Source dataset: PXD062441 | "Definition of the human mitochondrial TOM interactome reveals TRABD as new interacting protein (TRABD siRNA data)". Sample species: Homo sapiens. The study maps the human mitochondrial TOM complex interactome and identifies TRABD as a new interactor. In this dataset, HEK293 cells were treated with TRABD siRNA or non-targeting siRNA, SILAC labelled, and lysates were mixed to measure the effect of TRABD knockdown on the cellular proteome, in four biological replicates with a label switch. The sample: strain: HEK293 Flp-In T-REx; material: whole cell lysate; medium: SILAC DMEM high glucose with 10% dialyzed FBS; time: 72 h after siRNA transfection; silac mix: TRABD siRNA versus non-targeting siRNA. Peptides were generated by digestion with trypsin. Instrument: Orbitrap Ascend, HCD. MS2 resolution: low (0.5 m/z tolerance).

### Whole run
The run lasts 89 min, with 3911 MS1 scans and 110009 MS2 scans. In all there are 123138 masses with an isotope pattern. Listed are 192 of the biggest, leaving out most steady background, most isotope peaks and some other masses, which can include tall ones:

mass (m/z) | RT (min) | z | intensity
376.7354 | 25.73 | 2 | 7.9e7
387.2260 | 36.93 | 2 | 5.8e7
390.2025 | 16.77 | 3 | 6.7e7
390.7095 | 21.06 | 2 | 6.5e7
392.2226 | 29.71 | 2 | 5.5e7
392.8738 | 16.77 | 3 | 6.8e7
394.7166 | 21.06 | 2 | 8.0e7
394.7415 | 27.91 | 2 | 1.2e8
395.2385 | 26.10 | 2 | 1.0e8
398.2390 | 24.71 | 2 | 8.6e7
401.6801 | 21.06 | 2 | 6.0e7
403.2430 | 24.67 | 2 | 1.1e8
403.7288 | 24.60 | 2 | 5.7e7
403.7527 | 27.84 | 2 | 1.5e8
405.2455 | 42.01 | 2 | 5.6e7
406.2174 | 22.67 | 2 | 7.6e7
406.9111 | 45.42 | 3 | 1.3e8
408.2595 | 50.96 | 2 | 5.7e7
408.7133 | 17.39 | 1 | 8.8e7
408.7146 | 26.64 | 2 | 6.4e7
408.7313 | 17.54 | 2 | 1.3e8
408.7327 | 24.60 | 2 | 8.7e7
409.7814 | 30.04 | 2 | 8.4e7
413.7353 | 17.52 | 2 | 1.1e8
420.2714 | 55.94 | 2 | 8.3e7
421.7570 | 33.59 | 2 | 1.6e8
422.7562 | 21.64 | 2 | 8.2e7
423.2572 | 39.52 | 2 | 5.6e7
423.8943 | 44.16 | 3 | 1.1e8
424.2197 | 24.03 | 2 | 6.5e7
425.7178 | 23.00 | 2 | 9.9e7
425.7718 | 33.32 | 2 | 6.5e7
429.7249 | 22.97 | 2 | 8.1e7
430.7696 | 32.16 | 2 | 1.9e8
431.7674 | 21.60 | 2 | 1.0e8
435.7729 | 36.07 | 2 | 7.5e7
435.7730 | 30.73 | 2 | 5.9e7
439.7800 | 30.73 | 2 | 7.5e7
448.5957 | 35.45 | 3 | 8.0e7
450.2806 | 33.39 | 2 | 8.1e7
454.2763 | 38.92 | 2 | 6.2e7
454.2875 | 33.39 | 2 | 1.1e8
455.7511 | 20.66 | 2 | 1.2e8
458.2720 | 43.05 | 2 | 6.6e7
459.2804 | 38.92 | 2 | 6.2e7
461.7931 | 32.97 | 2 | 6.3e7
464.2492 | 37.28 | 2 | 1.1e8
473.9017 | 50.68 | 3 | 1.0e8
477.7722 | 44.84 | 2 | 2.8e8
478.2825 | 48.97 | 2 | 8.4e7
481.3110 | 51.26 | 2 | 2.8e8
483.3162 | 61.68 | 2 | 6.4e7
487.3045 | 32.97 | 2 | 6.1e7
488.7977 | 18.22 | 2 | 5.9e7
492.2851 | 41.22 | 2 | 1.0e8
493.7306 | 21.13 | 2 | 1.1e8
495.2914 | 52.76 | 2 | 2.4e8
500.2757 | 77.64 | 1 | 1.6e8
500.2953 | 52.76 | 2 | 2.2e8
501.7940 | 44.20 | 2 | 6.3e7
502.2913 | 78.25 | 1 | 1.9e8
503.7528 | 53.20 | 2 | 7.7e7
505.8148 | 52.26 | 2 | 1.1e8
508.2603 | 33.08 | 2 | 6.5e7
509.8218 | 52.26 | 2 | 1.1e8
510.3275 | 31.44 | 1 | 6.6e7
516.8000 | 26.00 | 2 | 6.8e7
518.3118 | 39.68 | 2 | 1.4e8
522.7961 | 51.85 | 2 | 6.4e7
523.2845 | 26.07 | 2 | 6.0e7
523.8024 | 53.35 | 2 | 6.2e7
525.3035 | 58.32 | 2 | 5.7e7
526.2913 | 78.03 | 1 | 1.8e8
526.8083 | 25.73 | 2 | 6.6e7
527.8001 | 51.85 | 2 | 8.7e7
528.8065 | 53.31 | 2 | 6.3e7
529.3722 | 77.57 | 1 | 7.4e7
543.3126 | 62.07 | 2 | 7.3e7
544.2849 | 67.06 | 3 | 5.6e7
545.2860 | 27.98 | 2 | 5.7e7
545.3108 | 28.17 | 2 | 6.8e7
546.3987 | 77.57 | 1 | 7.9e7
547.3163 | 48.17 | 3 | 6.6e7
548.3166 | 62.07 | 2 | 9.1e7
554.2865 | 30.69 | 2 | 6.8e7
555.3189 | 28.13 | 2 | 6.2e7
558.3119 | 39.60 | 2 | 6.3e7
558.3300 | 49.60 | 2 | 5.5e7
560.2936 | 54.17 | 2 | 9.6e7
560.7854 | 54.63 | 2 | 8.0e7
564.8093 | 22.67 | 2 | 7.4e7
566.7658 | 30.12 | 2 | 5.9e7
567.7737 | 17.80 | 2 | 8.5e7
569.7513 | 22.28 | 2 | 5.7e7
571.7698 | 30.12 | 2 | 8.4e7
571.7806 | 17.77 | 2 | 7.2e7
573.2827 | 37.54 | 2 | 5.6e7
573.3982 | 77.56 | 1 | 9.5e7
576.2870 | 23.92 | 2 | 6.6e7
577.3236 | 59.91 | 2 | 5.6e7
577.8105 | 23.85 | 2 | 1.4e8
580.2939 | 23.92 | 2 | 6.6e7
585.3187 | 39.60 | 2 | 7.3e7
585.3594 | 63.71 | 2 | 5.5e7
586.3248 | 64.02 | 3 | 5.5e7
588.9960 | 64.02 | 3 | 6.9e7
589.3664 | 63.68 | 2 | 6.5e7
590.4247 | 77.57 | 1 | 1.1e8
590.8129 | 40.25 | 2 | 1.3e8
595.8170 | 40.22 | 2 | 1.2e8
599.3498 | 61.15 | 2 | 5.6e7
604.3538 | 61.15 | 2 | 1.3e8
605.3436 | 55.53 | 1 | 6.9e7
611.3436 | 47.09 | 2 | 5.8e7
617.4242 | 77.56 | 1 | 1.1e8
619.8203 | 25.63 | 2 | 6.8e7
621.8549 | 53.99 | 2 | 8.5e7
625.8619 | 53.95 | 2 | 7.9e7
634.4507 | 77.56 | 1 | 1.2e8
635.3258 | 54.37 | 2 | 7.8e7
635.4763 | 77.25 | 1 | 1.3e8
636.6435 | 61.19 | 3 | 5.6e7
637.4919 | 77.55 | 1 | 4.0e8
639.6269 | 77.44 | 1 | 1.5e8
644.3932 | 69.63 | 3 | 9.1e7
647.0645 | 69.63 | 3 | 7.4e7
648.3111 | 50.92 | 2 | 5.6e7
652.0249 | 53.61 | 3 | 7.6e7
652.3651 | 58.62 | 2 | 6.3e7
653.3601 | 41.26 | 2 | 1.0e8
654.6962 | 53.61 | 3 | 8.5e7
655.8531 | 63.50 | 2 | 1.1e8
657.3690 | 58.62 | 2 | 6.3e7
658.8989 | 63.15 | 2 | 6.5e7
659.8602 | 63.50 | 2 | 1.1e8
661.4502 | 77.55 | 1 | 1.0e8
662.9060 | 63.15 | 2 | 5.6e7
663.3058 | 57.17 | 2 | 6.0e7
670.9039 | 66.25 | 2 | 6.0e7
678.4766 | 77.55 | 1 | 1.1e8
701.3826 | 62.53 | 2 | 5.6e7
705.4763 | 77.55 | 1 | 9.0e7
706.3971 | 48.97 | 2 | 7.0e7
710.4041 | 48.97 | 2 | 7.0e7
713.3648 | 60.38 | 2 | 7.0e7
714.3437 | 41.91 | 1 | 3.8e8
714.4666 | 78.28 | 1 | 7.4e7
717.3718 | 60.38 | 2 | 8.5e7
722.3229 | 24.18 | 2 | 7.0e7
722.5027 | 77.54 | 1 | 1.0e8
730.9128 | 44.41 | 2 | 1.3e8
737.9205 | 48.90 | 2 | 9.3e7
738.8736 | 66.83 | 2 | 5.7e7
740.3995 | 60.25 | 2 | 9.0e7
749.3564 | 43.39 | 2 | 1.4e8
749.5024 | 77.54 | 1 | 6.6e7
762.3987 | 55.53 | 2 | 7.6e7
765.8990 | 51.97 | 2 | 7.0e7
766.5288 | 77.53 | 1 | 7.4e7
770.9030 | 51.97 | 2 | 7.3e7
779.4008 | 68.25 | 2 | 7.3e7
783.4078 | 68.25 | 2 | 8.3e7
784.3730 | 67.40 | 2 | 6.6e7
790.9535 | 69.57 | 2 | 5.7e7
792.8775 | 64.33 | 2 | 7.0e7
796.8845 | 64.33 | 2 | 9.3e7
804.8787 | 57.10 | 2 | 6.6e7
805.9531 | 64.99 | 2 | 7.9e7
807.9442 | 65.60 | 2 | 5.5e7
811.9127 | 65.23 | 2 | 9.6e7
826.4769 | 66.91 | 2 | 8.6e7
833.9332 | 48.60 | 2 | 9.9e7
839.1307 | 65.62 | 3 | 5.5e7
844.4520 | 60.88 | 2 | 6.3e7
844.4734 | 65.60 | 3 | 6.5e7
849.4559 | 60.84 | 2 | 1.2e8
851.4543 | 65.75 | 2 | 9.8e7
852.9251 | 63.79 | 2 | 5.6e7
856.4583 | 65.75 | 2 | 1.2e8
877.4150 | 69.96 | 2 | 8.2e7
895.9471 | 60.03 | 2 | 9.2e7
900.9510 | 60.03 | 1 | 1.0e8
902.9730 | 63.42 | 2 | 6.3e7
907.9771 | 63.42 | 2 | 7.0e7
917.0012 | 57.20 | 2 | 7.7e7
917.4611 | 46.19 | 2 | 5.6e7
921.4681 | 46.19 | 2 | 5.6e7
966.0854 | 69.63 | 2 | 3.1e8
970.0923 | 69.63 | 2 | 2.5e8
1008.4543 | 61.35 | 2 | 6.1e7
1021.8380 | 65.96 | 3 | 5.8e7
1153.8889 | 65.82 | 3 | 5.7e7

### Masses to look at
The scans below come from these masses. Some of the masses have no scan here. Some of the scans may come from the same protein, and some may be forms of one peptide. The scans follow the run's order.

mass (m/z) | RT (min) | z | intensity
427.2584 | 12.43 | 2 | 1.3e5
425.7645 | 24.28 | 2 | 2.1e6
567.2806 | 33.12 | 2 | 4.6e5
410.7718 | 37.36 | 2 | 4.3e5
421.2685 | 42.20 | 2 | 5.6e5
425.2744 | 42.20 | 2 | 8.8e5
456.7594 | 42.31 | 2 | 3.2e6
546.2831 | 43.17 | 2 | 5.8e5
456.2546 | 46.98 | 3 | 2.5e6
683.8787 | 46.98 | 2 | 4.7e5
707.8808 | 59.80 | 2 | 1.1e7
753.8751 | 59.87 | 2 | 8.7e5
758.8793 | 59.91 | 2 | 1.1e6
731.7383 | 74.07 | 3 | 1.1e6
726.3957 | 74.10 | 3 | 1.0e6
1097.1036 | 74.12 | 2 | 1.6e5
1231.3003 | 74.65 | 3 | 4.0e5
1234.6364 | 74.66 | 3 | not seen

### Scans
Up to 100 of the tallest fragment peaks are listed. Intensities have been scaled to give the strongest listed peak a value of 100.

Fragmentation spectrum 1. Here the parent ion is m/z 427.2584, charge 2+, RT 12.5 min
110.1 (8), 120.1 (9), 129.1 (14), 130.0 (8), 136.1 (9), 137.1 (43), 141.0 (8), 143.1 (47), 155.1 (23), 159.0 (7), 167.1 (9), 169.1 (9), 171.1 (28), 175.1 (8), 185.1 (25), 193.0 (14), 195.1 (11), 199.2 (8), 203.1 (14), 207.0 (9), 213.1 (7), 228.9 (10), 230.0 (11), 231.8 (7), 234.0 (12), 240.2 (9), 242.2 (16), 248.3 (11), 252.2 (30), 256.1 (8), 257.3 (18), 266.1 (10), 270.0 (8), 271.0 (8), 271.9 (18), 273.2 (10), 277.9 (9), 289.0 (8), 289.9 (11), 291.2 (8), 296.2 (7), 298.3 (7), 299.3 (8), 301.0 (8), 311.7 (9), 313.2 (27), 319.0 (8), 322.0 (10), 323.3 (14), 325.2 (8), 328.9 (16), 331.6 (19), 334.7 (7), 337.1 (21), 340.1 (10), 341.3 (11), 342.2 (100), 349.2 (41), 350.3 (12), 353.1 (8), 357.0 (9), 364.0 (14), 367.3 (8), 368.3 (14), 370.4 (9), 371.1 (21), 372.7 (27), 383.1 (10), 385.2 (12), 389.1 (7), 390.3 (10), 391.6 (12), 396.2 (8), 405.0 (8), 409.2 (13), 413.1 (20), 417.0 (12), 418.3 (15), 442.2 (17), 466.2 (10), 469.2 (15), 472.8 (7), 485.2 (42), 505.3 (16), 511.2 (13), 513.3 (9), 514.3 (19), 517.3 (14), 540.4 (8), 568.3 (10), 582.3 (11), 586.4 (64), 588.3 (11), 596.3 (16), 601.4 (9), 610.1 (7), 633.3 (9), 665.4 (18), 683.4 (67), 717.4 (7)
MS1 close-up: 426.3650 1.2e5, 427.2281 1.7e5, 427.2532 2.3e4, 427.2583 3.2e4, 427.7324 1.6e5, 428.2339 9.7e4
Fragment annotation: 155.1 -> y1 +K[Label:13C(6)15N(2)]; 252.2 -> y2 +P; 349.2 -> y3 +P; 517.3 -> y5 +PA; 588.3 -> y6 +A; 717.4 -> y7 +E; 266.1 -> b2 +K[Label:13C(6)15N(2)]E; 337.1 -> b3 +A; 505.3 -> b5 +PA; 137.1 -> y1-18; 418.3 -> p-18^2; 350.3 -> y3 M+1
Putative IDs:
1. K[Label:13C(6)15N(2)]EAPAPPK[Label:13C(6)15N(2)], probability 0.80
From: Large ribosomal subunit protein uL23 (RPL23A, P62750), if the peptide is right

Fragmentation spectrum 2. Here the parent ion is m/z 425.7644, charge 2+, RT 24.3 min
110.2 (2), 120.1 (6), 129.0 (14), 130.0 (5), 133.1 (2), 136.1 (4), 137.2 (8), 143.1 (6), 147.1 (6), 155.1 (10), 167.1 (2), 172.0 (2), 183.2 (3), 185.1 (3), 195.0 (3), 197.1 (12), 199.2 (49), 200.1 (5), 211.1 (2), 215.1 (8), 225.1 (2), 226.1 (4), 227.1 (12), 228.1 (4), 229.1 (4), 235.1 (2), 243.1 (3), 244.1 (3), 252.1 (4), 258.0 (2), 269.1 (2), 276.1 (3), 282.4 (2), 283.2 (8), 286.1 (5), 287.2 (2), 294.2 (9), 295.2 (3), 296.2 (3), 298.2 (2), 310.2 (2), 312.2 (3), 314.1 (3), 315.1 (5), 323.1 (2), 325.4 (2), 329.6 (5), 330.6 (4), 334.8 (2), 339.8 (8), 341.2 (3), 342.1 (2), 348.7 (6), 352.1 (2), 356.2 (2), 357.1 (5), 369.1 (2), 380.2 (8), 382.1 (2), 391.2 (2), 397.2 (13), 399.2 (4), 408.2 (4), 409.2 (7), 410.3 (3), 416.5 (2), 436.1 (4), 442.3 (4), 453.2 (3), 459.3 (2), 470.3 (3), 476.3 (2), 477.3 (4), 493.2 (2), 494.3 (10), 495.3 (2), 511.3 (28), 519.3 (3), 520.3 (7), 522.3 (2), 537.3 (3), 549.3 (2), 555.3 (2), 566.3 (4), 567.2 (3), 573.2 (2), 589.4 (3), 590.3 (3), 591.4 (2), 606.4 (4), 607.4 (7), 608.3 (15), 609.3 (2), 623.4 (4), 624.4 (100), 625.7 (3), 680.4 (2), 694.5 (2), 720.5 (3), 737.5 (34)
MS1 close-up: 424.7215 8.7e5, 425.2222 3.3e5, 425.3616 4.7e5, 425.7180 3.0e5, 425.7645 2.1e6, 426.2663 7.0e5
Fragment annotation: 155.1 -> y1 +K[Label:13C(6)15N(2)]; 226.1 -> y2 +A; 283.2 -> y3 +G; 397.2 -> y4 +N; 511.3 -> y5 +N; 624.4 -> y6 +L; 737.5 -> y7 +L; 227.1 -> b2 +LL; 137.2 -> y1-18; 380.2 -> y4-17; 494.3 -> y5-17; 608.3 -> b6-17; 199.2 -> a2; 495.3 -> y5-17 M+1; 609.3 -> b6-17 M+1
Putative IDs:
1. LLLNNGAK[Label:13C(6)15N(2)], probability 0.99
From: Aldo-keto reductase family 1 member B1 (AKR1B1, P15121)

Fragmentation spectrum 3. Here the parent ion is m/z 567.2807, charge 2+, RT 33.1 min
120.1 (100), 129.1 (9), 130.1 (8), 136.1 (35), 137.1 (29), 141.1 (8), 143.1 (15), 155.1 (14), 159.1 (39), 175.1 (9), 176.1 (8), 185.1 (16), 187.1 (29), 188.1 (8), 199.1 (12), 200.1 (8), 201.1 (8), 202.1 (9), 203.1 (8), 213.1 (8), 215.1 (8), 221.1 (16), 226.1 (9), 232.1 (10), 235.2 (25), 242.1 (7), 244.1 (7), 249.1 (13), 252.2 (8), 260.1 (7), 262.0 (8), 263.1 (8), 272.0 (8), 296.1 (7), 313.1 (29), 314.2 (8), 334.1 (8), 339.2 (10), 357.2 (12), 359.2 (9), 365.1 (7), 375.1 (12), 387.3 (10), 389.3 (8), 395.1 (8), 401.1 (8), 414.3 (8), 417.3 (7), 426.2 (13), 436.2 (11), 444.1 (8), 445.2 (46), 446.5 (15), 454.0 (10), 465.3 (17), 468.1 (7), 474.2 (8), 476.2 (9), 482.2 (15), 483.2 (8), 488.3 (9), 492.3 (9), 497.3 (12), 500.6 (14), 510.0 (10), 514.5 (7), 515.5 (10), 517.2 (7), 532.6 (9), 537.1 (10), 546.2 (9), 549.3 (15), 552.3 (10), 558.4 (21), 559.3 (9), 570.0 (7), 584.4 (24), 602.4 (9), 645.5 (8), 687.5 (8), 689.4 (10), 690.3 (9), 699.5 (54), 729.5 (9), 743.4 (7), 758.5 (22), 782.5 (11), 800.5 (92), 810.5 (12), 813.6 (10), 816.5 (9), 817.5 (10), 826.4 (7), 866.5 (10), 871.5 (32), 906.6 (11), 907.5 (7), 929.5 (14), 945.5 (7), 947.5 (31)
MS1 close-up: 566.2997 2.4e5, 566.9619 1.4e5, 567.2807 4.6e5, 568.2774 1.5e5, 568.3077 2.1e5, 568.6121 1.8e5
Fragment annotation: 155.1 -> y1 +K[Label:13C(6)15N(2)]; 226.1 -> y2 +A; 313.1 -> y3 +S; 426.2 -> y4 +I; 497.3 -> y5 +A; 584.4 -> y6 +S; 699.5 -> y7 +D; 800.5 -> y8 +T; 947.5 -> y9 +F; 510.0 -> y10^2 +A; 187.1 -> b2 +DA; 334.1 -> b3 +F; 296.1 -> y3-17; 782.5 -> y8-18; 929.5 -> y9-18; 417.3 -> b4-18; 159.1 -> a2; 558.4 -> p-18^2; 120.1 -> F immonium
Putative IDs:
1. DAFTDSAISAK[Label:13C(6)15N(2)], probability 0.99
From: Ataxin-2 (ATXN2, Q99700)

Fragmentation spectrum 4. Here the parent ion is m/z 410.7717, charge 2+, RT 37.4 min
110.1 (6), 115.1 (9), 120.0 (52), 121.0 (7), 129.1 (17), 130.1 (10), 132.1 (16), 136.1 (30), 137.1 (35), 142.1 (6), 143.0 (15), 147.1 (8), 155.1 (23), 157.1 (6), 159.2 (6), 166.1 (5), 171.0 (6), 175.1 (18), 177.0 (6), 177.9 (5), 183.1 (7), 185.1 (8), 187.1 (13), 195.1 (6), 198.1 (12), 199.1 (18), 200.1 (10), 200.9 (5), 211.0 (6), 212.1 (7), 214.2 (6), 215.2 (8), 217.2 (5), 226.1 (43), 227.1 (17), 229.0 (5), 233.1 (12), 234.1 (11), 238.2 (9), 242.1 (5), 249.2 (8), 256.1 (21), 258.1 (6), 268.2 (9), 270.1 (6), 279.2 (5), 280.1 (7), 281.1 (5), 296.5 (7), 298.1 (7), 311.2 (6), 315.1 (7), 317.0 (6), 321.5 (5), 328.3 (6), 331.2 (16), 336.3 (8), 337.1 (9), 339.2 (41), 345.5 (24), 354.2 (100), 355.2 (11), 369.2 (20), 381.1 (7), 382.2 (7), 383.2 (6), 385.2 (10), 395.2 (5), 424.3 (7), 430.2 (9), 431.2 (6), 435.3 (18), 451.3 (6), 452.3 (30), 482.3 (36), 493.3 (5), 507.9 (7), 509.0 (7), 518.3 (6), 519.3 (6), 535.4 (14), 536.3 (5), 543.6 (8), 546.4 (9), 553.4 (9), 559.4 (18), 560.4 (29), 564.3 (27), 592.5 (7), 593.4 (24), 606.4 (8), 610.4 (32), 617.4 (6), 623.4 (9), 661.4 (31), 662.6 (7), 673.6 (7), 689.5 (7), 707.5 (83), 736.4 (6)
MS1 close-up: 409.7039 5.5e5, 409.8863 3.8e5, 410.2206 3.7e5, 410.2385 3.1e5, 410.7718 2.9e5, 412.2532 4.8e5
Fragment annotation: 155.1 -> y1 +K[Label:13C(6)15N(2)]; 256.1 -> y2 +T; 369.2 -> y3 +L; 482.3 -> y4 +I; 610.4 -> y5 +Q; 707.5 -> y6 +P; 354.2 -> y6^2; 339.2 -> b3 +IPQ; 452.3 -> b4 +I; 137.1 -> y1-18; 238.2 -> y2-18; 592.5 -> y5-18; 689.5 -> y6-18; 435.3 -> b4-17; 183.1 -> a2; 311.2 -> a3
Putative IDs:
1. IPQILTK[Label:13C(6)15N(2)], probability 0.99
From: Damage-control phosphatase ARMT1 (ARMT1, Q9H993)

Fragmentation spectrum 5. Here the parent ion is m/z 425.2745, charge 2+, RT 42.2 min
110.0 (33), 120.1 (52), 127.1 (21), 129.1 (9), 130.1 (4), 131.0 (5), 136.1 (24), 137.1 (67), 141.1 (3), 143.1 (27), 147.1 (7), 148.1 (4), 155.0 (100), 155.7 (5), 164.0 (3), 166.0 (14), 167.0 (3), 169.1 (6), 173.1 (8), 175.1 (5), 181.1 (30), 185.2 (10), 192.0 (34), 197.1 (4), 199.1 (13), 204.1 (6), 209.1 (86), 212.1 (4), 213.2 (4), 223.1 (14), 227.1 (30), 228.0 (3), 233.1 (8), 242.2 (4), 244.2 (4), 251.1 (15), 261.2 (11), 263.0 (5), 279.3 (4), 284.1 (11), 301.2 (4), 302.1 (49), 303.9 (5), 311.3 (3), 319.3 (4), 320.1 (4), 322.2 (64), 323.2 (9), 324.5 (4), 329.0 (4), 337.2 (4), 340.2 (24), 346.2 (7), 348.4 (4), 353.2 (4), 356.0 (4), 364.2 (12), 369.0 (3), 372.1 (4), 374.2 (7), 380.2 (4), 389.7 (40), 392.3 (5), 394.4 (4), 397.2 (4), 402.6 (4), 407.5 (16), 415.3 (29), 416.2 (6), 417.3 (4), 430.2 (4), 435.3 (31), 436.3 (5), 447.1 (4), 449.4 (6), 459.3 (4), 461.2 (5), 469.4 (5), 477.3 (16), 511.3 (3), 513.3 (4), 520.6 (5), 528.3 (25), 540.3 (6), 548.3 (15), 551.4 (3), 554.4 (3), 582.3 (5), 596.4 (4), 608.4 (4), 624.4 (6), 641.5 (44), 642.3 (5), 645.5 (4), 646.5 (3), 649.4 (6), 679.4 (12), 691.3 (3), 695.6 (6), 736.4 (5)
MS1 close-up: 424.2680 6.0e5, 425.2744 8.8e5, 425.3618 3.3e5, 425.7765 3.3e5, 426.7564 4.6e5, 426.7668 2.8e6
Fragment annotation: 155.0 -> y1 +K[Label:13C(6)15N(2)]; 302.1 -> y2 +F; 415.3 -> y3 +L; 528.3 -> y4 +I; 641.5 -> y5 +L; 389.7 -> y6^2 +H; 209.1 -> b2 +AH; 322.2 -> b3 +L; 435.3 -> b4 +I; 548.3 -> b5 +L; 137.1 -> y1-18; 284.1 -> y2-18; 511.3 -> y4-17; 624.4 -> y5-17; 181.1 -> a2; 110.0 -> H immonium; 120.1 -> F immonium; 436.3 -> b4 M+1; 642.3 -> y5 M+1
Putative IDs:
1. AHLILFK[Label:13C(6)15N(2)], probability 0.50
2. AHLLLFK[Label:13C(6)15N(2)], probability 0.50
Mass alone cannot separate the I and L versions.
From: Damage-control phosphatase ARMT1 (ARMT1, Q9H993) (or a close relative)

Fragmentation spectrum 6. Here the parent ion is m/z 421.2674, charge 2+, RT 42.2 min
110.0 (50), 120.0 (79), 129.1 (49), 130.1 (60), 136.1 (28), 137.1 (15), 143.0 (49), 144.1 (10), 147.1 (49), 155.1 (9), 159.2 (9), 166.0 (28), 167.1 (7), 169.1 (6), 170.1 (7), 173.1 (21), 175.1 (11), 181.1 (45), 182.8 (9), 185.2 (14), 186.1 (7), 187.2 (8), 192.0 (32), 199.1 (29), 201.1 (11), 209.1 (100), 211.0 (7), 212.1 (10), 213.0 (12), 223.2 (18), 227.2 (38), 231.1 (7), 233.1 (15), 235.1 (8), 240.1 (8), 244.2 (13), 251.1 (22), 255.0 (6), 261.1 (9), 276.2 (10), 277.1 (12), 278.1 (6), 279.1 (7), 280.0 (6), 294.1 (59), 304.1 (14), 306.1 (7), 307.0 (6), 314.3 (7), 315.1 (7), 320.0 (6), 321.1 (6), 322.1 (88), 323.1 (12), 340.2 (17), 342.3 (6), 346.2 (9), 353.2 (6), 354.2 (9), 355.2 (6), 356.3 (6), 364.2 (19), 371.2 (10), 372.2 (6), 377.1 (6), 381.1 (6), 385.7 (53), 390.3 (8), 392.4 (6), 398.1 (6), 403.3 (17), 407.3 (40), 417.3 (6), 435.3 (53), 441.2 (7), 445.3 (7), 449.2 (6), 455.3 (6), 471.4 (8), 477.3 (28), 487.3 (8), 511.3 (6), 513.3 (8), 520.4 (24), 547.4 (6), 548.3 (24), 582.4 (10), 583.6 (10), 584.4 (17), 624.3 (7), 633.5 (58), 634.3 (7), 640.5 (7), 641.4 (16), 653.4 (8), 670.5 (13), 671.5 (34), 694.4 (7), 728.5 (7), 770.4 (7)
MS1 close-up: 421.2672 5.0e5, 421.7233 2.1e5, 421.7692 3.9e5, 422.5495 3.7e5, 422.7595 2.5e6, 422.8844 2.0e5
Fragment annotation: 147.1 -> y1 +K; 407.3 -> y3 +LF; 520.4 -> y4 +I; 633.5 -> y5 +L; 770.4 -> y6 +H; 385.7 -> y6^2; 209.1 -> b2 +AH; 322.1 -> b3 +L; 435.3 -> b4 +I; 548.3 -> b5 +L; 129.1 -> y1-18; 276.2 -> y2-18; 304.1 -> b3-18; 417.3 -> b4-18; 181.1 -> a2; 294.1 -> y2 or a3; 110.0 -> H immonium; 120.0 -> F immonium; 634.3 -> y5 M+1
Putative IDs:
1. AHLILFK, probability 0.65
2. AHLLLFK, probability 0.35
Mass alone cannot separate the I and L versions.
From: Damage-control phosphatase ARMT1 (ARMT1, Q9H993) (or a close relative)

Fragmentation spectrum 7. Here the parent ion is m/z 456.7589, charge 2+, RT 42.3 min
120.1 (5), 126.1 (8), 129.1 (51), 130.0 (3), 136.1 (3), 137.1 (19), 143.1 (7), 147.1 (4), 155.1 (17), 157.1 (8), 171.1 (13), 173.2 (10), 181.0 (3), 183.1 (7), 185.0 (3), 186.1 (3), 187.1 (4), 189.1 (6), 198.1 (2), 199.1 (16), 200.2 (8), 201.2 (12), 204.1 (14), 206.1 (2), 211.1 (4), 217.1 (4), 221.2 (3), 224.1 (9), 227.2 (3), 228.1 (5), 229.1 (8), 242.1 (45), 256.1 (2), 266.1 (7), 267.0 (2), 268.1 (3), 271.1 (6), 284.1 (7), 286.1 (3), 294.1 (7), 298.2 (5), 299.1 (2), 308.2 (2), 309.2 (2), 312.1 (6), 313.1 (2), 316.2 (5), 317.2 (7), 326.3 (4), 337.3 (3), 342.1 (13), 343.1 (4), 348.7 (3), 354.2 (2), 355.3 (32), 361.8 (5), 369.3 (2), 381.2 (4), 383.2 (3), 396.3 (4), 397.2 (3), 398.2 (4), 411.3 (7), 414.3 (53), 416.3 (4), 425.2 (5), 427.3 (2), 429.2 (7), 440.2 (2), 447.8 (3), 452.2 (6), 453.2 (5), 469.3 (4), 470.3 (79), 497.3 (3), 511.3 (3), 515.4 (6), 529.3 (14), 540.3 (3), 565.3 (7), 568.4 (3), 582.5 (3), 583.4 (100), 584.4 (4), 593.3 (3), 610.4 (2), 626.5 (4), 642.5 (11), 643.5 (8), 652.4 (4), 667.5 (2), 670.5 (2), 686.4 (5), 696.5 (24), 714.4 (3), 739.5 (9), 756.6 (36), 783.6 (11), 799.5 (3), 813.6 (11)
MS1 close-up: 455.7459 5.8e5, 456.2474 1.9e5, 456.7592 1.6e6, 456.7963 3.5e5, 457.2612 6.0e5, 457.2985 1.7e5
Fragment annotation: 155.1 -> y1 +K[Label:13C(6)15N(2)]; 242.1 -> y2 +S; 355.3 -> y3 +L; 470.3 -> y4 +D; 583.4 -> y5 +L; 696.5 -> y6 +I; 783.6 -> y7 +S; 217.1 -> b2 +ES; 137.1 -> y1-18; 224.1 -> y2-18; 337.3 -> y3-18; 565.3 -> y5-18; 199.1 -> b2-18; 540.3 -> b5-18; 189.1 -> a2; 584.4 -> y5 M+1
Putative IDs:
1. ESILDLSK[Label:13C(6)15N(2)], probability 0.99
From: U6 snRNA-associated Sm-like protein LSm7 (LSM7, Q9UK45)

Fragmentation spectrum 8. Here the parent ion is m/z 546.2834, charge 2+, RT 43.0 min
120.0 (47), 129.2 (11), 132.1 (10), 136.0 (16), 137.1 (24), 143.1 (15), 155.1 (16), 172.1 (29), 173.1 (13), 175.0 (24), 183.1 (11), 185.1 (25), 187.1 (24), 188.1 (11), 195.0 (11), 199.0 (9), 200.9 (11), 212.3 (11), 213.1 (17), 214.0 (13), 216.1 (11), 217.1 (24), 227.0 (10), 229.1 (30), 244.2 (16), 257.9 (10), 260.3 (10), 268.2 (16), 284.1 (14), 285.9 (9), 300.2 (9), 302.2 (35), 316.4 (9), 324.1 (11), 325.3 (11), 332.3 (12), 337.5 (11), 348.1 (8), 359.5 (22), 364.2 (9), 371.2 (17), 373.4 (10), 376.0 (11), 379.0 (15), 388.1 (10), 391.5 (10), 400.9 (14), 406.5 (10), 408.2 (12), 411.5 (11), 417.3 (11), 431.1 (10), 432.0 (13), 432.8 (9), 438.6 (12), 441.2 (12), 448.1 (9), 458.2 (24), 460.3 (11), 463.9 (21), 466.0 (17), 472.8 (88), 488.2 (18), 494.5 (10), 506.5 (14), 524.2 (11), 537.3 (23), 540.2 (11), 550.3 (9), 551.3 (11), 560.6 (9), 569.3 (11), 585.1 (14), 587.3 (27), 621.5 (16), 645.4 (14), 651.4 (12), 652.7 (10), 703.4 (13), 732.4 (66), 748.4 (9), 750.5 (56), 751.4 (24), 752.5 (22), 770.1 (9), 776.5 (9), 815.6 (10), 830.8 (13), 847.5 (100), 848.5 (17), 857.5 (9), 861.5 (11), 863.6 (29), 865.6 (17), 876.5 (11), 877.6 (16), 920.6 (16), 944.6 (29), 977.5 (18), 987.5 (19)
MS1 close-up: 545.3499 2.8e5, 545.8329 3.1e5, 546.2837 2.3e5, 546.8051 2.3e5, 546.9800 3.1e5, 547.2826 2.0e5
Fragment annotation: 302.2 -> y2 +FK[Label:13C(6)15N(2)]; 458.2 -> y4 +GV; 587.3 -> y5 +E; 750.5 -> y6 +Y; 863.6 -> y7 +I; 920.6 -> y8 +G; 977.5 -> y9 +G; 172.1 -> b2 +NG; 229.1 -> b3 +G; 137.1 -> y1-18; 569.3 -> y5-18; 324.1 -> b4-18; 488.2 -> b5-17; 155.1 -> y1 or b2-17; 537.3 -> p-18^2; 120.0 -> F immonium; 136.0 -> Y immonium; 751.4 -> y6 M+1
Putative IDs:
1. NGGIYEGVFK[Label:13C(6)15N(2)], probability 0.99
From: Ataxin-2 (ATXN2, Q99700)

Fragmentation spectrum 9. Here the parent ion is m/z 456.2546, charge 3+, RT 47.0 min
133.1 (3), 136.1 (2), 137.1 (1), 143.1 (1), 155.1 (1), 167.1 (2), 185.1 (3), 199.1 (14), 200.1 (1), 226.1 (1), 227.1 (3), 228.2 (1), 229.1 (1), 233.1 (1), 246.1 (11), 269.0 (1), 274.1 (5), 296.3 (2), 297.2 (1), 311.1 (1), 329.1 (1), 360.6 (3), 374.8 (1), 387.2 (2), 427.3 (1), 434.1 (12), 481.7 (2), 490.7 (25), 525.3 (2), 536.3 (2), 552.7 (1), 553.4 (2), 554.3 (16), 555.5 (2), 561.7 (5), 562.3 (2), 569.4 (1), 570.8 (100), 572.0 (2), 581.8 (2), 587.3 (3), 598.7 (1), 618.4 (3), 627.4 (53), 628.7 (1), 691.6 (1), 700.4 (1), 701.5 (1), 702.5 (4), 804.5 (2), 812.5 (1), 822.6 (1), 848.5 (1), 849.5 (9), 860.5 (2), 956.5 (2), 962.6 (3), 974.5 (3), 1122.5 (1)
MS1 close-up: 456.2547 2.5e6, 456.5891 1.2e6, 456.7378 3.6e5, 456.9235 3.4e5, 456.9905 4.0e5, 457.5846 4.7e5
Fragment annotation: 185.1 -> y1 +R[Label:13C(6)15N(4)]; 554.3 -> y5; 360.6 -> y6^2 +R[Label:13C(6)15N(4)]; 434.1 -> y7^2 +F; 490.7 -> y8^2 +L; 570.8 -> y9^2 +C[Carbamidomethyl]; 627.4 -> y10^2 +L; 227.1 -> b2 +IL; 387.2 -> b3 +C[Carbamidomethyl]; 167.1 -> y1-18; 536.3 -> y5-18; 702.5 -> y6-18; 849.5 -> y7-18; 962.6 -> y8-18; 561.7 -> y9-18^2; 618.4 -> y10-18^2; 199.1 -> a2; 555.5 -> y5 M+1
Putative IDs:
1. ILC[Carbamidomethyl]LFR[Label:13C(6)15N(4)]PQSGR[Label:13C(6)15N(4)], probability 0.99
From: 5-hydroxymethyl-dUMP N-hydrolase (DNPH1, O43598)

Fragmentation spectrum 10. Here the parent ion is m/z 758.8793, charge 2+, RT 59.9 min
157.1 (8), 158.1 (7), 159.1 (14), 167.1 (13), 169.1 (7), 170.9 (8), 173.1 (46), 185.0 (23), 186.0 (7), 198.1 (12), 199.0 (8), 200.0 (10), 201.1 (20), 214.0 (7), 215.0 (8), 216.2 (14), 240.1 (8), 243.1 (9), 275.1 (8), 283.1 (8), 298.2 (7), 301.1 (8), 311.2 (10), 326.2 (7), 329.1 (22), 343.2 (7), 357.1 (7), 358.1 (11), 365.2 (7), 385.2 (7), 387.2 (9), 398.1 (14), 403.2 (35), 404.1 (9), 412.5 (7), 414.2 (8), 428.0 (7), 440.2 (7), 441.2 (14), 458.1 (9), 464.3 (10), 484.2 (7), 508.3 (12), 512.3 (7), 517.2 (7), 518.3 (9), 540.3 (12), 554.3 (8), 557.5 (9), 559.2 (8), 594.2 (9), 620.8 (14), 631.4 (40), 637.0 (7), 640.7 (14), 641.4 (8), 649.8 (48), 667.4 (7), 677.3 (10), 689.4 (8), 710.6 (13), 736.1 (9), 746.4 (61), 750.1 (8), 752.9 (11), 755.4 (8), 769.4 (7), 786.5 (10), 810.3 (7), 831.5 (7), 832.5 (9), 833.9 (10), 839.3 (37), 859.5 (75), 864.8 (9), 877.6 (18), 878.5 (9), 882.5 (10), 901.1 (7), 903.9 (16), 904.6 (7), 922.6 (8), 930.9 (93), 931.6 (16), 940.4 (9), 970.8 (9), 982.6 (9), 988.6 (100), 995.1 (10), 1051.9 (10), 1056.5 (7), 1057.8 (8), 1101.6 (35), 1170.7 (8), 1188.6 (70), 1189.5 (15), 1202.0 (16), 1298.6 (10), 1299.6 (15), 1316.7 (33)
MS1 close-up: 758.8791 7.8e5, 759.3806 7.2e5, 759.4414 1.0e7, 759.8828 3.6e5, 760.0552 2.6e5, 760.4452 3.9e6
Fragment annotation: 403.2 -> y3 +SMR[Label:13C(6)15N(4)]; 518.3 -> y4 +D; 631.4 -> y5 +L; 746.4 -> y6 +D; 859.5 -> y7 +I; 988.6 -> y8 +E; 1101.6 -> y9 +L; 1188.6 -> y10 +S; 1316.7 -> y11 +Q; 201.1 -> b2 +TV; 329.1 -> b3 +Q; 167.1 -> y1-18; 298.2 -> y2-18; 385.2 -> y3-18; 1170.7 -> y10-18; 1298.6 -> y11-18; 1299.6 -> y11-17; 311.2 -> b3-18; 512.3 -> b5-17; 641.4 -> b6-17; 982.6 -> b9-17; 173.1 -> a2; 750.1 -> p-18^2; 404.1 -> y3 M+1; 1189.5 -> y10 M+1
Putative IDs:
1. TVQSLEIDLDSMR[Label:13C(6)15N(4)], probability 0.99
From: Keratin, type I cytoskeletal 18 (KRT18, P05783) (or a close relative)

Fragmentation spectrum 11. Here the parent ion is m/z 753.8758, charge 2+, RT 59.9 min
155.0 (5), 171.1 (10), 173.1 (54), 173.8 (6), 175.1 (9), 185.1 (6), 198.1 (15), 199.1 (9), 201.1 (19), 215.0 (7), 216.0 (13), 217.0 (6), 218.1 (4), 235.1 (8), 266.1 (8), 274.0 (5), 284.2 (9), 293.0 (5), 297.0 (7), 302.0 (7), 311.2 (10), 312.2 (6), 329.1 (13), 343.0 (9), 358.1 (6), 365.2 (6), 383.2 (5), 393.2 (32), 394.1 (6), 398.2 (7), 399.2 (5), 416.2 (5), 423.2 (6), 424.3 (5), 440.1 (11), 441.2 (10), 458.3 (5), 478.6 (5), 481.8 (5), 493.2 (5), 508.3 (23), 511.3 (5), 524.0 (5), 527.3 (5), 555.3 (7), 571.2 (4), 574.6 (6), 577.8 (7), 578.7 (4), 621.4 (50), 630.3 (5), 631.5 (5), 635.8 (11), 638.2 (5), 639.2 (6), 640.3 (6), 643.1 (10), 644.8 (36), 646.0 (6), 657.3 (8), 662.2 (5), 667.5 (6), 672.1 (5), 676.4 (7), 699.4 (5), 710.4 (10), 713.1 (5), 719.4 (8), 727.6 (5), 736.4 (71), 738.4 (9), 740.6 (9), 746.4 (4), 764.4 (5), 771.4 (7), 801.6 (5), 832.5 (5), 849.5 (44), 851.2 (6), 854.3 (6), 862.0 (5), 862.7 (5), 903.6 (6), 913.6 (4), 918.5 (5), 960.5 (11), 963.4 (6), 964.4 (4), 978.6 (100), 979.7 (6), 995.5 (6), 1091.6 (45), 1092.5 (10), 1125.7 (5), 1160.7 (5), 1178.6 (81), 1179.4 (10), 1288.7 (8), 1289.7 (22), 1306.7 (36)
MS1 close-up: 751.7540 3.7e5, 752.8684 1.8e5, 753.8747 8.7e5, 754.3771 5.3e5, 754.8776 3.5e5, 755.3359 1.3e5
Relative to scan 10, this peptide measures about 10.01 Da lighter. Recurring here: scan 10's b2 and b3. Moved by the same mass: that scan's y3 to 393.2, y4 to 508.3, y5 to 621.4, y6 to 736.4, y7 to 849.5.
Fragment annotation: 175.1 -> y1 +R; 393.2 -> y3 +SM; 508.3 -> y4 +D; 621.4 -> y5 +L; 736.4 -> y6 +D; 849.5 -> y7 +I; 978.6 -> y8 +E; 1091.6 -> y9 +L; 1178.6 -> y10 +S; 1306.7 -> y11 +Q; 201.1 -> b2 +TV; 329.1 -> b3 +Q; 416.2 -> b4 +S; 771.4 -> b7 +LEI; 719.4 -> y6-17; 832.5 -> y7-17; 960.5 -> y8-18; 1160.7 -> y10-18; 1288.7 -> y11-18; 1289.7 -> y11-17; 311.2 -> b3-18; 511.3 -> b5-18; 173.1 -> a2; 394.1 -> y3 M+1; 979.7 -> y8 M+1; 1092.5 -> y9 M+1
Putative IDs:
1. TVQSLEIDLDSMR, probability 0.99
From: Keratin, type I cytoskeletal 18 (KRT18, P05783) (or a close relative)

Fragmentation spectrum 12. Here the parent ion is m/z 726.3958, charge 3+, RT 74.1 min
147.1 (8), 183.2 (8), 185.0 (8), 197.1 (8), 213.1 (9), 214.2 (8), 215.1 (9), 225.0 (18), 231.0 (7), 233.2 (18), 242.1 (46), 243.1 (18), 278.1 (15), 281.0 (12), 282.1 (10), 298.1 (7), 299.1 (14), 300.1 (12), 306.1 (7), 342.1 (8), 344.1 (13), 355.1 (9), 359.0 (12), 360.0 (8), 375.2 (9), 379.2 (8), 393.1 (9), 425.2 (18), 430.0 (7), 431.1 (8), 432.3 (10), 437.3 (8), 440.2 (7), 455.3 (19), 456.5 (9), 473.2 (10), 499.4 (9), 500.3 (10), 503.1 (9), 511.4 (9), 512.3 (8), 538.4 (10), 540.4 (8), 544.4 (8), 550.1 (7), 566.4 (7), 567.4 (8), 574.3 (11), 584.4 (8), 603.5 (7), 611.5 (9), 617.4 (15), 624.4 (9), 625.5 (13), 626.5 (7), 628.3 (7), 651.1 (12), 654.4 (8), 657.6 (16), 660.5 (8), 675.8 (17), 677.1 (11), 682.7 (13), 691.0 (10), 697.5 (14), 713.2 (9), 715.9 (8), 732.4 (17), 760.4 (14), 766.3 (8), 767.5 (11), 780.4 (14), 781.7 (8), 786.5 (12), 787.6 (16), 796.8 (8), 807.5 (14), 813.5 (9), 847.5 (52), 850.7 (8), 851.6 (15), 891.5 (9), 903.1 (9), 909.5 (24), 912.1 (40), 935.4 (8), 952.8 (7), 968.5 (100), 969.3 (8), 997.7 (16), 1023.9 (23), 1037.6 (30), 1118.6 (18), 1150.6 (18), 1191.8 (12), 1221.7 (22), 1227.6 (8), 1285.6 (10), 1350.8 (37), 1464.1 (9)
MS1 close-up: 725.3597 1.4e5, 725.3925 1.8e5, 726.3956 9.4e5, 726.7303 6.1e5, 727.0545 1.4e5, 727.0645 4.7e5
Fragment annotation: 147.1 -> y1 +K; 278.1 -> y2 +M; 425.2 -> y3 +F; 213.1 -> y3^2; 538.4 -> y4 +L; 780.4 -> y6 +EL; 909.5 -> y7 +E; 455.3 -> y7^2; 1037.6 -> y8 +K; 1150.6 -> y9 +L; 1221.7 -> y10 +A; 611.5 -> y10^2; 1350.8 -> y11 +E; 675.8 -> y11^2; 732.4 -> y12^2 +I; 796.8 -> y13^2 +E; 847.5 -> y14^2 +T; 912.1 -> y15^2 +E; 968.5 -> y16^2 +L; 242.1 -> b2 +LQ; 355.1 -> b3 +L; 891.5 -> y7-18
Putative IDs:
1. LQLETEIEALKEELLFMK, probability 0.99
From: Keratin, type I cytoskeletal 18 (KRT18, P05783) (or a close relative)

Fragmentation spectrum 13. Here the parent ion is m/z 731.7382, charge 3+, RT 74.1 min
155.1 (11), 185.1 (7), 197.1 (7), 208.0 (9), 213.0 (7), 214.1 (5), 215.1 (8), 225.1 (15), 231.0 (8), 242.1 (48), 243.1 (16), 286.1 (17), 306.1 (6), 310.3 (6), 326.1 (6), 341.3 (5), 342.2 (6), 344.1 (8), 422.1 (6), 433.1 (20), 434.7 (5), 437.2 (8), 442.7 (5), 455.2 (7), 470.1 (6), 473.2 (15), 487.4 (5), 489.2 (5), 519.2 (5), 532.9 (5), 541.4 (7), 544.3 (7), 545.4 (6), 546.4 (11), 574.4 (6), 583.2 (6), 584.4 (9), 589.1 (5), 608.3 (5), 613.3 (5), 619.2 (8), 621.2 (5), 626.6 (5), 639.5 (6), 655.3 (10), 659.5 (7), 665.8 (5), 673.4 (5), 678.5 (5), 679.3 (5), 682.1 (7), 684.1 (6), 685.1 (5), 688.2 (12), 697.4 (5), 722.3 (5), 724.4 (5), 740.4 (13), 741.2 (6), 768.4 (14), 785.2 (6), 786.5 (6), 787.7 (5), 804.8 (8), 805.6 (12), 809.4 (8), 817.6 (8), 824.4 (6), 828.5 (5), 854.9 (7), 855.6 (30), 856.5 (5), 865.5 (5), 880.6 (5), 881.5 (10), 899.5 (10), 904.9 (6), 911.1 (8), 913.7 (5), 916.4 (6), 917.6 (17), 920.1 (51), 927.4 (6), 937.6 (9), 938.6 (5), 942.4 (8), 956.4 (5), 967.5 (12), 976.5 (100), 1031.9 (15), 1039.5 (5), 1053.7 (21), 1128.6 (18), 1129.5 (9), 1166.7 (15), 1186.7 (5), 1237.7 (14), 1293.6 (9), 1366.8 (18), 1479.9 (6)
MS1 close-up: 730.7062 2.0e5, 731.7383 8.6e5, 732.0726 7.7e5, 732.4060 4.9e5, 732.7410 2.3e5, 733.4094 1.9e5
Relative to scan 12, this peptide measures about 16.03 Da heavier. Shared peaks include scan 12's b2. Shifted by that mass, divided by the ion's charge: scan 12's y8 to 1053.7, y9 to 1166.7, y10 to 1237.7, y11 to 1366.8, y11^2 to 684.1.
Fragment annotation: 155.1 -> y1 +K[Label:13C(6)15N(2)]; 286.1 -> y2 +M; 433.1 -> y3 +F; 546.4 -> y4 +L; 659.5 -> y5 +L; 917.6 -> y7 +EE; 1053.7 -> y8 +K[Label:13C(6)15N(2)]; 1166.7 -> y9 +L; 1237.7 -> y10 +A; 1366.8 -> y11 +E; 684.1 -> y11^2; 1479.9 -> y12 +I; 740.4 -> y12^2; 804.8 -> y13^2 +E; 855.6 -> y14^2 +T; 920.1 -> y15^2 +E; 976.5 -> y16^2 +L; 242.1 -> b2 +LQ; 956.4 -> b8; 768.4 -> b13^2; 824.4 -> b14^2 +L; 881.5 -> b15^2 +L; 899.5 -> y7-18; 967.5 -> y16-18^2; 225.1 -> b2-17; 697.4 -> b6-17; 809.4 -> b7-18
Putative IDs:
1. LQLETEIEALK[Label:13C(6)15N(2)]EELLFMK[Label:13C(6)15N(2)], probability 0.99
From: Keratin, type I cytoskeletal 18 (KRT18, P05783) (or a close relative)

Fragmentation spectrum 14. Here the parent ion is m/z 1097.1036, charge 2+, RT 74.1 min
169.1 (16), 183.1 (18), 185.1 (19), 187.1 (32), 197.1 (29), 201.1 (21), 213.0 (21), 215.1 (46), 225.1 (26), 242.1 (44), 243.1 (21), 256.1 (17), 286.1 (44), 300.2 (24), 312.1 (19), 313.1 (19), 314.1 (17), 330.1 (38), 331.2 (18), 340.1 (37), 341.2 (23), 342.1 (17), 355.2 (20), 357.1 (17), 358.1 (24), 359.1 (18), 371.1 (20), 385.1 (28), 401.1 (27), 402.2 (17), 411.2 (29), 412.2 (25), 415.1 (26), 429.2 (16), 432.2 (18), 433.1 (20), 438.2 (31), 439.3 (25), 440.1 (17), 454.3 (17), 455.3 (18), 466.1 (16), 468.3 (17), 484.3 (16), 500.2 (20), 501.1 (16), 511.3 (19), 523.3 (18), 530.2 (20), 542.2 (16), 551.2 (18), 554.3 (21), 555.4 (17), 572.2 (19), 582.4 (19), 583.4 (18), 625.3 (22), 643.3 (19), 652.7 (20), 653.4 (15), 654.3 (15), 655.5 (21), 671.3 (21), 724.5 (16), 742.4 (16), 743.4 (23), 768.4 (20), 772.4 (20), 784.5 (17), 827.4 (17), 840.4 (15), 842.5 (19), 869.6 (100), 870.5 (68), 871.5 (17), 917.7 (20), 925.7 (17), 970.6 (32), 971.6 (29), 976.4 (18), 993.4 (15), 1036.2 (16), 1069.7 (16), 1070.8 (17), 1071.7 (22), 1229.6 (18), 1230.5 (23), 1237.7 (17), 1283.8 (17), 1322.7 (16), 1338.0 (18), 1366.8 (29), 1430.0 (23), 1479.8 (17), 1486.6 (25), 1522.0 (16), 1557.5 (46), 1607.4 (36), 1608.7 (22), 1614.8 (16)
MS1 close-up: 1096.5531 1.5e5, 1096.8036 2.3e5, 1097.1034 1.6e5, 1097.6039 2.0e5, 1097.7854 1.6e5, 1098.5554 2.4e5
The same neutral mass as scan 13, at another charge and at about the same time. Recurring here: scan 13's b2, y2, y3, y7, y10, y11 and y12.
Fragment annotation: 286.1 -> y2 +MK[Label:13C(6)15N(2)]; 433.1 -> y3 +F; 917.7 -> y7; 1237.7 -> y10 +ALK[Label:13C(6)15N(2)]; 1366.8 -> y11 +E; 1479.8 -> y12 +I; 1608.7 -> y13 +E; 242.1 -> b2 +LQ; 355.2 -> b3 +L; 484.3 -> b4 +E; 827.4 -> b7 +TEI; 415.1 -> y3-18; 225.1 -> b2-17
Putative IDs:
1. LQLETEIEALK[Label:13C(6)15N(2)]EELLFMK[Label:13C(6)15N(2)], probability 0.75
From: Keratin, type I cytoskeletal 18 (KRT18, P05783) (or a close relative), if the peptide is right

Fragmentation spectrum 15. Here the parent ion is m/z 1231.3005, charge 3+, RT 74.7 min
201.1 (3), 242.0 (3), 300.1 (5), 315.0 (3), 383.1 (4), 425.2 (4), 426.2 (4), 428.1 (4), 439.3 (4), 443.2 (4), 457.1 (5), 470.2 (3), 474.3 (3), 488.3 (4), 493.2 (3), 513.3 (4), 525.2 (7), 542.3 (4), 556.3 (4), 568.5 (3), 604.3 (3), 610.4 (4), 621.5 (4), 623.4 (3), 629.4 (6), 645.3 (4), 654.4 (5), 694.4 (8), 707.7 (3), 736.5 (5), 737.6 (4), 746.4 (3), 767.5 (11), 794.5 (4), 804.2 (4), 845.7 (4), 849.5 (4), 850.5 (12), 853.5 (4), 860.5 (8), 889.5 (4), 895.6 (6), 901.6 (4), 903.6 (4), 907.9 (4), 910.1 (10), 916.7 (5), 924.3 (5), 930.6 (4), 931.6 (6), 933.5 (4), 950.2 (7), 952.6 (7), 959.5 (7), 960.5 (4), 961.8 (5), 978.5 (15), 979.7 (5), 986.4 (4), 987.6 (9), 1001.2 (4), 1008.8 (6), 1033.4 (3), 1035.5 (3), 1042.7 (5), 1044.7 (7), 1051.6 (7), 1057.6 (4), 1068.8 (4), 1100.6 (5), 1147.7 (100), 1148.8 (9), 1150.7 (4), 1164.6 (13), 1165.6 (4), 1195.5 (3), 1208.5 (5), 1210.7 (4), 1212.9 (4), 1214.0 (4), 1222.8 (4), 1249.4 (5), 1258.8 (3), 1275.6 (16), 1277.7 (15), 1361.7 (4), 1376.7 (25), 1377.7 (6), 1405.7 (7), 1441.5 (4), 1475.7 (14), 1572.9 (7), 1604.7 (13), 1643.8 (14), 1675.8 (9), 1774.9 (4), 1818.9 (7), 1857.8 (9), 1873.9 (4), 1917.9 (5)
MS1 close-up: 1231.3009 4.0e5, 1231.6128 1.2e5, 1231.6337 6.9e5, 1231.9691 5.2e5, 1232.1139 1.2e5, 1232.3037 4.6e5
Fragment annotation: 474.3 -> y4; 694.4 -> y6 +GY; 850.5 -> y8 +GV; 1147.7 -> y11 +PSL; 1275.6 -> y12 +Q; 1376.7 -> y13 +T; 1475.7 -> y14 +V; 1675.8 -> y16 +AE; 1774.9 -> y17 +V; 1873.9 -> y18 +V; 493.2 -> b4; 621.5 -> b5 +Q; 736.5 -> b6 +D; 849.5 -> b7 +L; 978.5 -> b8 +E; 1164.6 -> b9 +W; 1277.7 -> b10 +L; 1405.7 -> b11 +Q; 767.5 -> b12^2 +Q; 860.5 -> b14^2 +AD; 1818.9 -> b15 +V; 910.1 -> b15^2; 1917.9 -> b16 +V; 959.5 -> b16^2; 604.3 -> b5-17; 1604.7 -> b13 or y15; 1148.8 -> y11 M+1; 1165.6 -> b9 M+1; 1377.7 -> y13 M+1
Putative IDs:
1. LIHEQDLEWLQQADVVVAEVTQPSLGVGYELGR, probability 0.99
From: 5-hydroxymethyl-dUMP N-hydrolase (DNPH1, O43598)

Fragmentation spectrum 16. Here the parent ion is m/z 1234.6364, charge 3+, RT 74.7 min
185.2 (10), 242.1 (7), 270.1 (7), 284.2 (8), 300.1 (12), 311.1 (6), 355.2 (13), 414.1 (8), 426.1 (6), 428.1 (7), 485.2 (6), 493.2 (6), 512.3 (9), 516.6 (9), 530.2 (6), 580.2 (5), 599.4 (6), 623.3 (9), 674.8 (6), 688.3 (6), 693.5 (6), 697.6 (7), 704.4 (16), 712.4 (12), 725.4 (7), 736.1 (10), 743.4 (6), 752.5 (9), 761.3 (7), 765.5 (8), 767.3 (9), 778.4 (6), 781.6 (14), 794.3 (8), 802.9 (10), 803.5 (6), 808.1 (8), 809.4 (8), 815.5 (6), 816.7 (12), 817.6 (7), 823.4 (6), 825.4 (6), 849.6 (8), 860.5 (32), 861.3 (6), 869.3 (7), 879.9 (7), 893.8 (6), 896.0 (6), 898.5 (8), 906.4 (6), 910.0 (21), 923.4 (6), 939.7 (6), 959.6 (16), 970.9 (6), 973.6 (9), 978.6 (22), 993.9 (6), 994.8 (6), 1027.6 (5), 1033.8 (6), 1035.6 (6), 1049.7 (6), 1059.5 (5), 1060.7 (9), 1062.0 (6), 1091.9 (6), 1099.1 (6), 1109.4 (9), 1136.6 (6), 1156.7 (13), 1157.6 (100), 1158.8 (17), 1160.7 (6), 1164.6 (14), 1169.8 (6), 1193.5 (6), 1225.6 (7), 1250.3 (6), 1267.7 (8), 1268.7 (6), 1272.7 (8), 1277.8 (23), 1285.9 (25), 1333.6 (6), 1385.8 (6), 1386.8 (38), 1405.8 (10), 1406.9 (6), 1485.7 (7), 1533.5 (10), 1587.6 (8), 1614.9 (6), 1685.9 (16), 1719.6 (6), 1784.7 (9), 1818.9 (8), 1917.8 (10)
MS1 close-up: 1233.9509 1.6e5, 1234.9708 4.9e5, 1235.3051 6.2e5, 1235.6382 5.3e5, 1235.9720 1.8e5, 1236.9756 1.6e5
Relative to scan 15, the neutral mass is about 10.01 Da heavier. Shared peaks include scan 15's b9, b10, b11, b12^2, b15, b15^2, b16 and b16^2. Moved by the same mass: scan 15's y6 to 704.4, y8 to 860.5, y11 to 1157.6, y12 to 1285.9, y13 to 1386.8.
Fragment annotation: 185.2 -> y1 +R[Label:13C(6)15N(4)]; 242.1 -> y2 +G; 355.2 -> y3 +L; 704.4 -> y6 +GYE; 803.5 -> y7 +V; 860.5 -> y8 +G; 973.6 -> y9 +L; 1060.7 -> y10 +S; 1157.6 -> y11 +P; 1285.9 -> y12 +Q; 1386.8 -> y13 +T; 1485.7 -> y14 +V; 1614.9 -> y15 +E; 808.1 -> y15^2; 1685.9 -> y16 +A; 1784.7 -> y17 +V; 1049.7 -> y20^2 +DVV; 493.2 -> b4; 849.6 -> b7 +QDL; 978.6 -> b8 +E; 1164.6 -> b9 +W; 1277.8 -> b10 +L; 1405.8 -> b11 +Q; 767.3 -> b12^2 +Q; 802.9 -> b13^2 +A; 1818.9 -> b15 +DV; 910.0 -> b15^2; 1917.8 -> b16 +V; 959.6 -> b16^2; 1109.4 -> b19^2 +VAE; 1267.7 -> y12-18; 861.3 -> y8 M+1; 1406.9 -> b11 M+1
Putative IDs:
1. LIHEQDLEWLQQADVVVAEVTQPSLGVGYELGR[Label:13C(6)15N(4)], probability 0.99
From: 5-hydroxymethyl-dUMP N-hydrolase (DNPH1, O43598)

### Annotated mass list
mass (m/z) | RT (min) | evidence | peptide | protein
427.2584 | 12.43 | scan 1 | K[Label:13C(6)15N(2)]EAPAPPK[Label:13C(6)15N(2)] (uncertain) | RPL23A, if the peptide is right
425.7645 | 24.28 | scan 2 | LLLNNGAK[Label:13C(6)15N(2)] | AKR1B1
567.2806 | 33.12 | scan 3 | DAFTDSAISAK[Label:13C(6)15N(2)] | ATXN2
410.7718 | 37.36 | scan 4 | IPQILTK[Label:13C(6)15N(2)] | ARMT1
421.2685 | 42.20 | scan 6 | AHLILFK (I or L uncertain) | ARMT1 (or a close relative)
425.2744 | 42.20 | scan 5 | AHLILFK[Label:13C(6)15N(2)] (I or L uncertain) | ARMT1 (or a close relative)
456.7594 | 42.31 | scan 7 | ESILDLSK[Label:13C(6)15N(2)] | LSM7
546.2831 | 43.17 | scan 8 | NGGIYEGVFK[Label:13C(6)15N(2)] | ATXN2
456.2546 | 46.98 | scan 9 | ILC[Carbamidomethyl]LFR[Label:13C(6)15N(4)]PQSGR[Label:13C(6)15N(4)] | DNPH1
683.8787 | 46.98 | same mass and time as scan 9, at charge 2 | ILC[Carbamidomethyl]LFR[Label:13C(6)15N(4)]PQSGR[Label:13C(6)15N(4)] | DNPH1
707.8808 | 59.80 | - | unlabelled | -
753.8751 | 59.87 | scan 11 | TVQSLEIDLDSMR | KRT18 (or a close relative)
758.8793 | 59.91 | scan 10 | TVQSLEIDLDSMR[Label:13C(6)15N(4)] | KRT18 (or a close relative)
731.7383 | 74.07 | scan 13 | LQLETEIEALK[Label:13C(6)15N(2)]EELLFMK[Label:13C(6)15N(2)] | KRT18 (or a close relative)
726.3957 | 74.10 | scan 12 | LQLETEIEALKEELLFMK | KRT18 (or a close relative)
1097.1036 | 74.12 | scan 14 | LQLETEIEALK[Label:13C(6)15N(2)]EELLFMK[Label:13C(6)15N(2)] (uncertain) | KRT18 (or a close relative), if the peptide is right
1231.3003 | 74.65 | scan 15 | LIHEQDLEWLQQADVVVAEVTQPSLGVGYELGR | DNPH1
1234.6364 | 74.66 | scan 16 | LIHEQDLEWLQQADVVVAEVTQPSLGVGYELGR[Label:13C(6)15N(4)] | DNPH1

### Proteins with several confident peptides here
- Scans 3 and 8: 2 peptides of Ataxin-2 (ATXN2, Q99700). These scans cover residues 286-295 and 351-361 of its 1313 residues.
- Scans 4, 5 and 6: 2 peptides of Damage-control phosphatase ARMT1 (ARMT1, Q9H993). These scans cover residues 25-31 and 359-365 of its 441 residues. 1 of the peptides could also come from a close relative.
- Scans 9, 15 and 16: 2 peptides of 5-hydroxymethyl-dUMP N-hydrolase (DNPH1, O43598). These scans cover residues 75-107 and 115-125 of its 174 residues.
- Scans 10, 11, 12 and 13: 2 peptides of Keratin, type I cytoskeletal 18 (KRT18, P05783). These scans cover residues 197-214 and 302-314 of its 430 residues. Scan 14 may belong here too.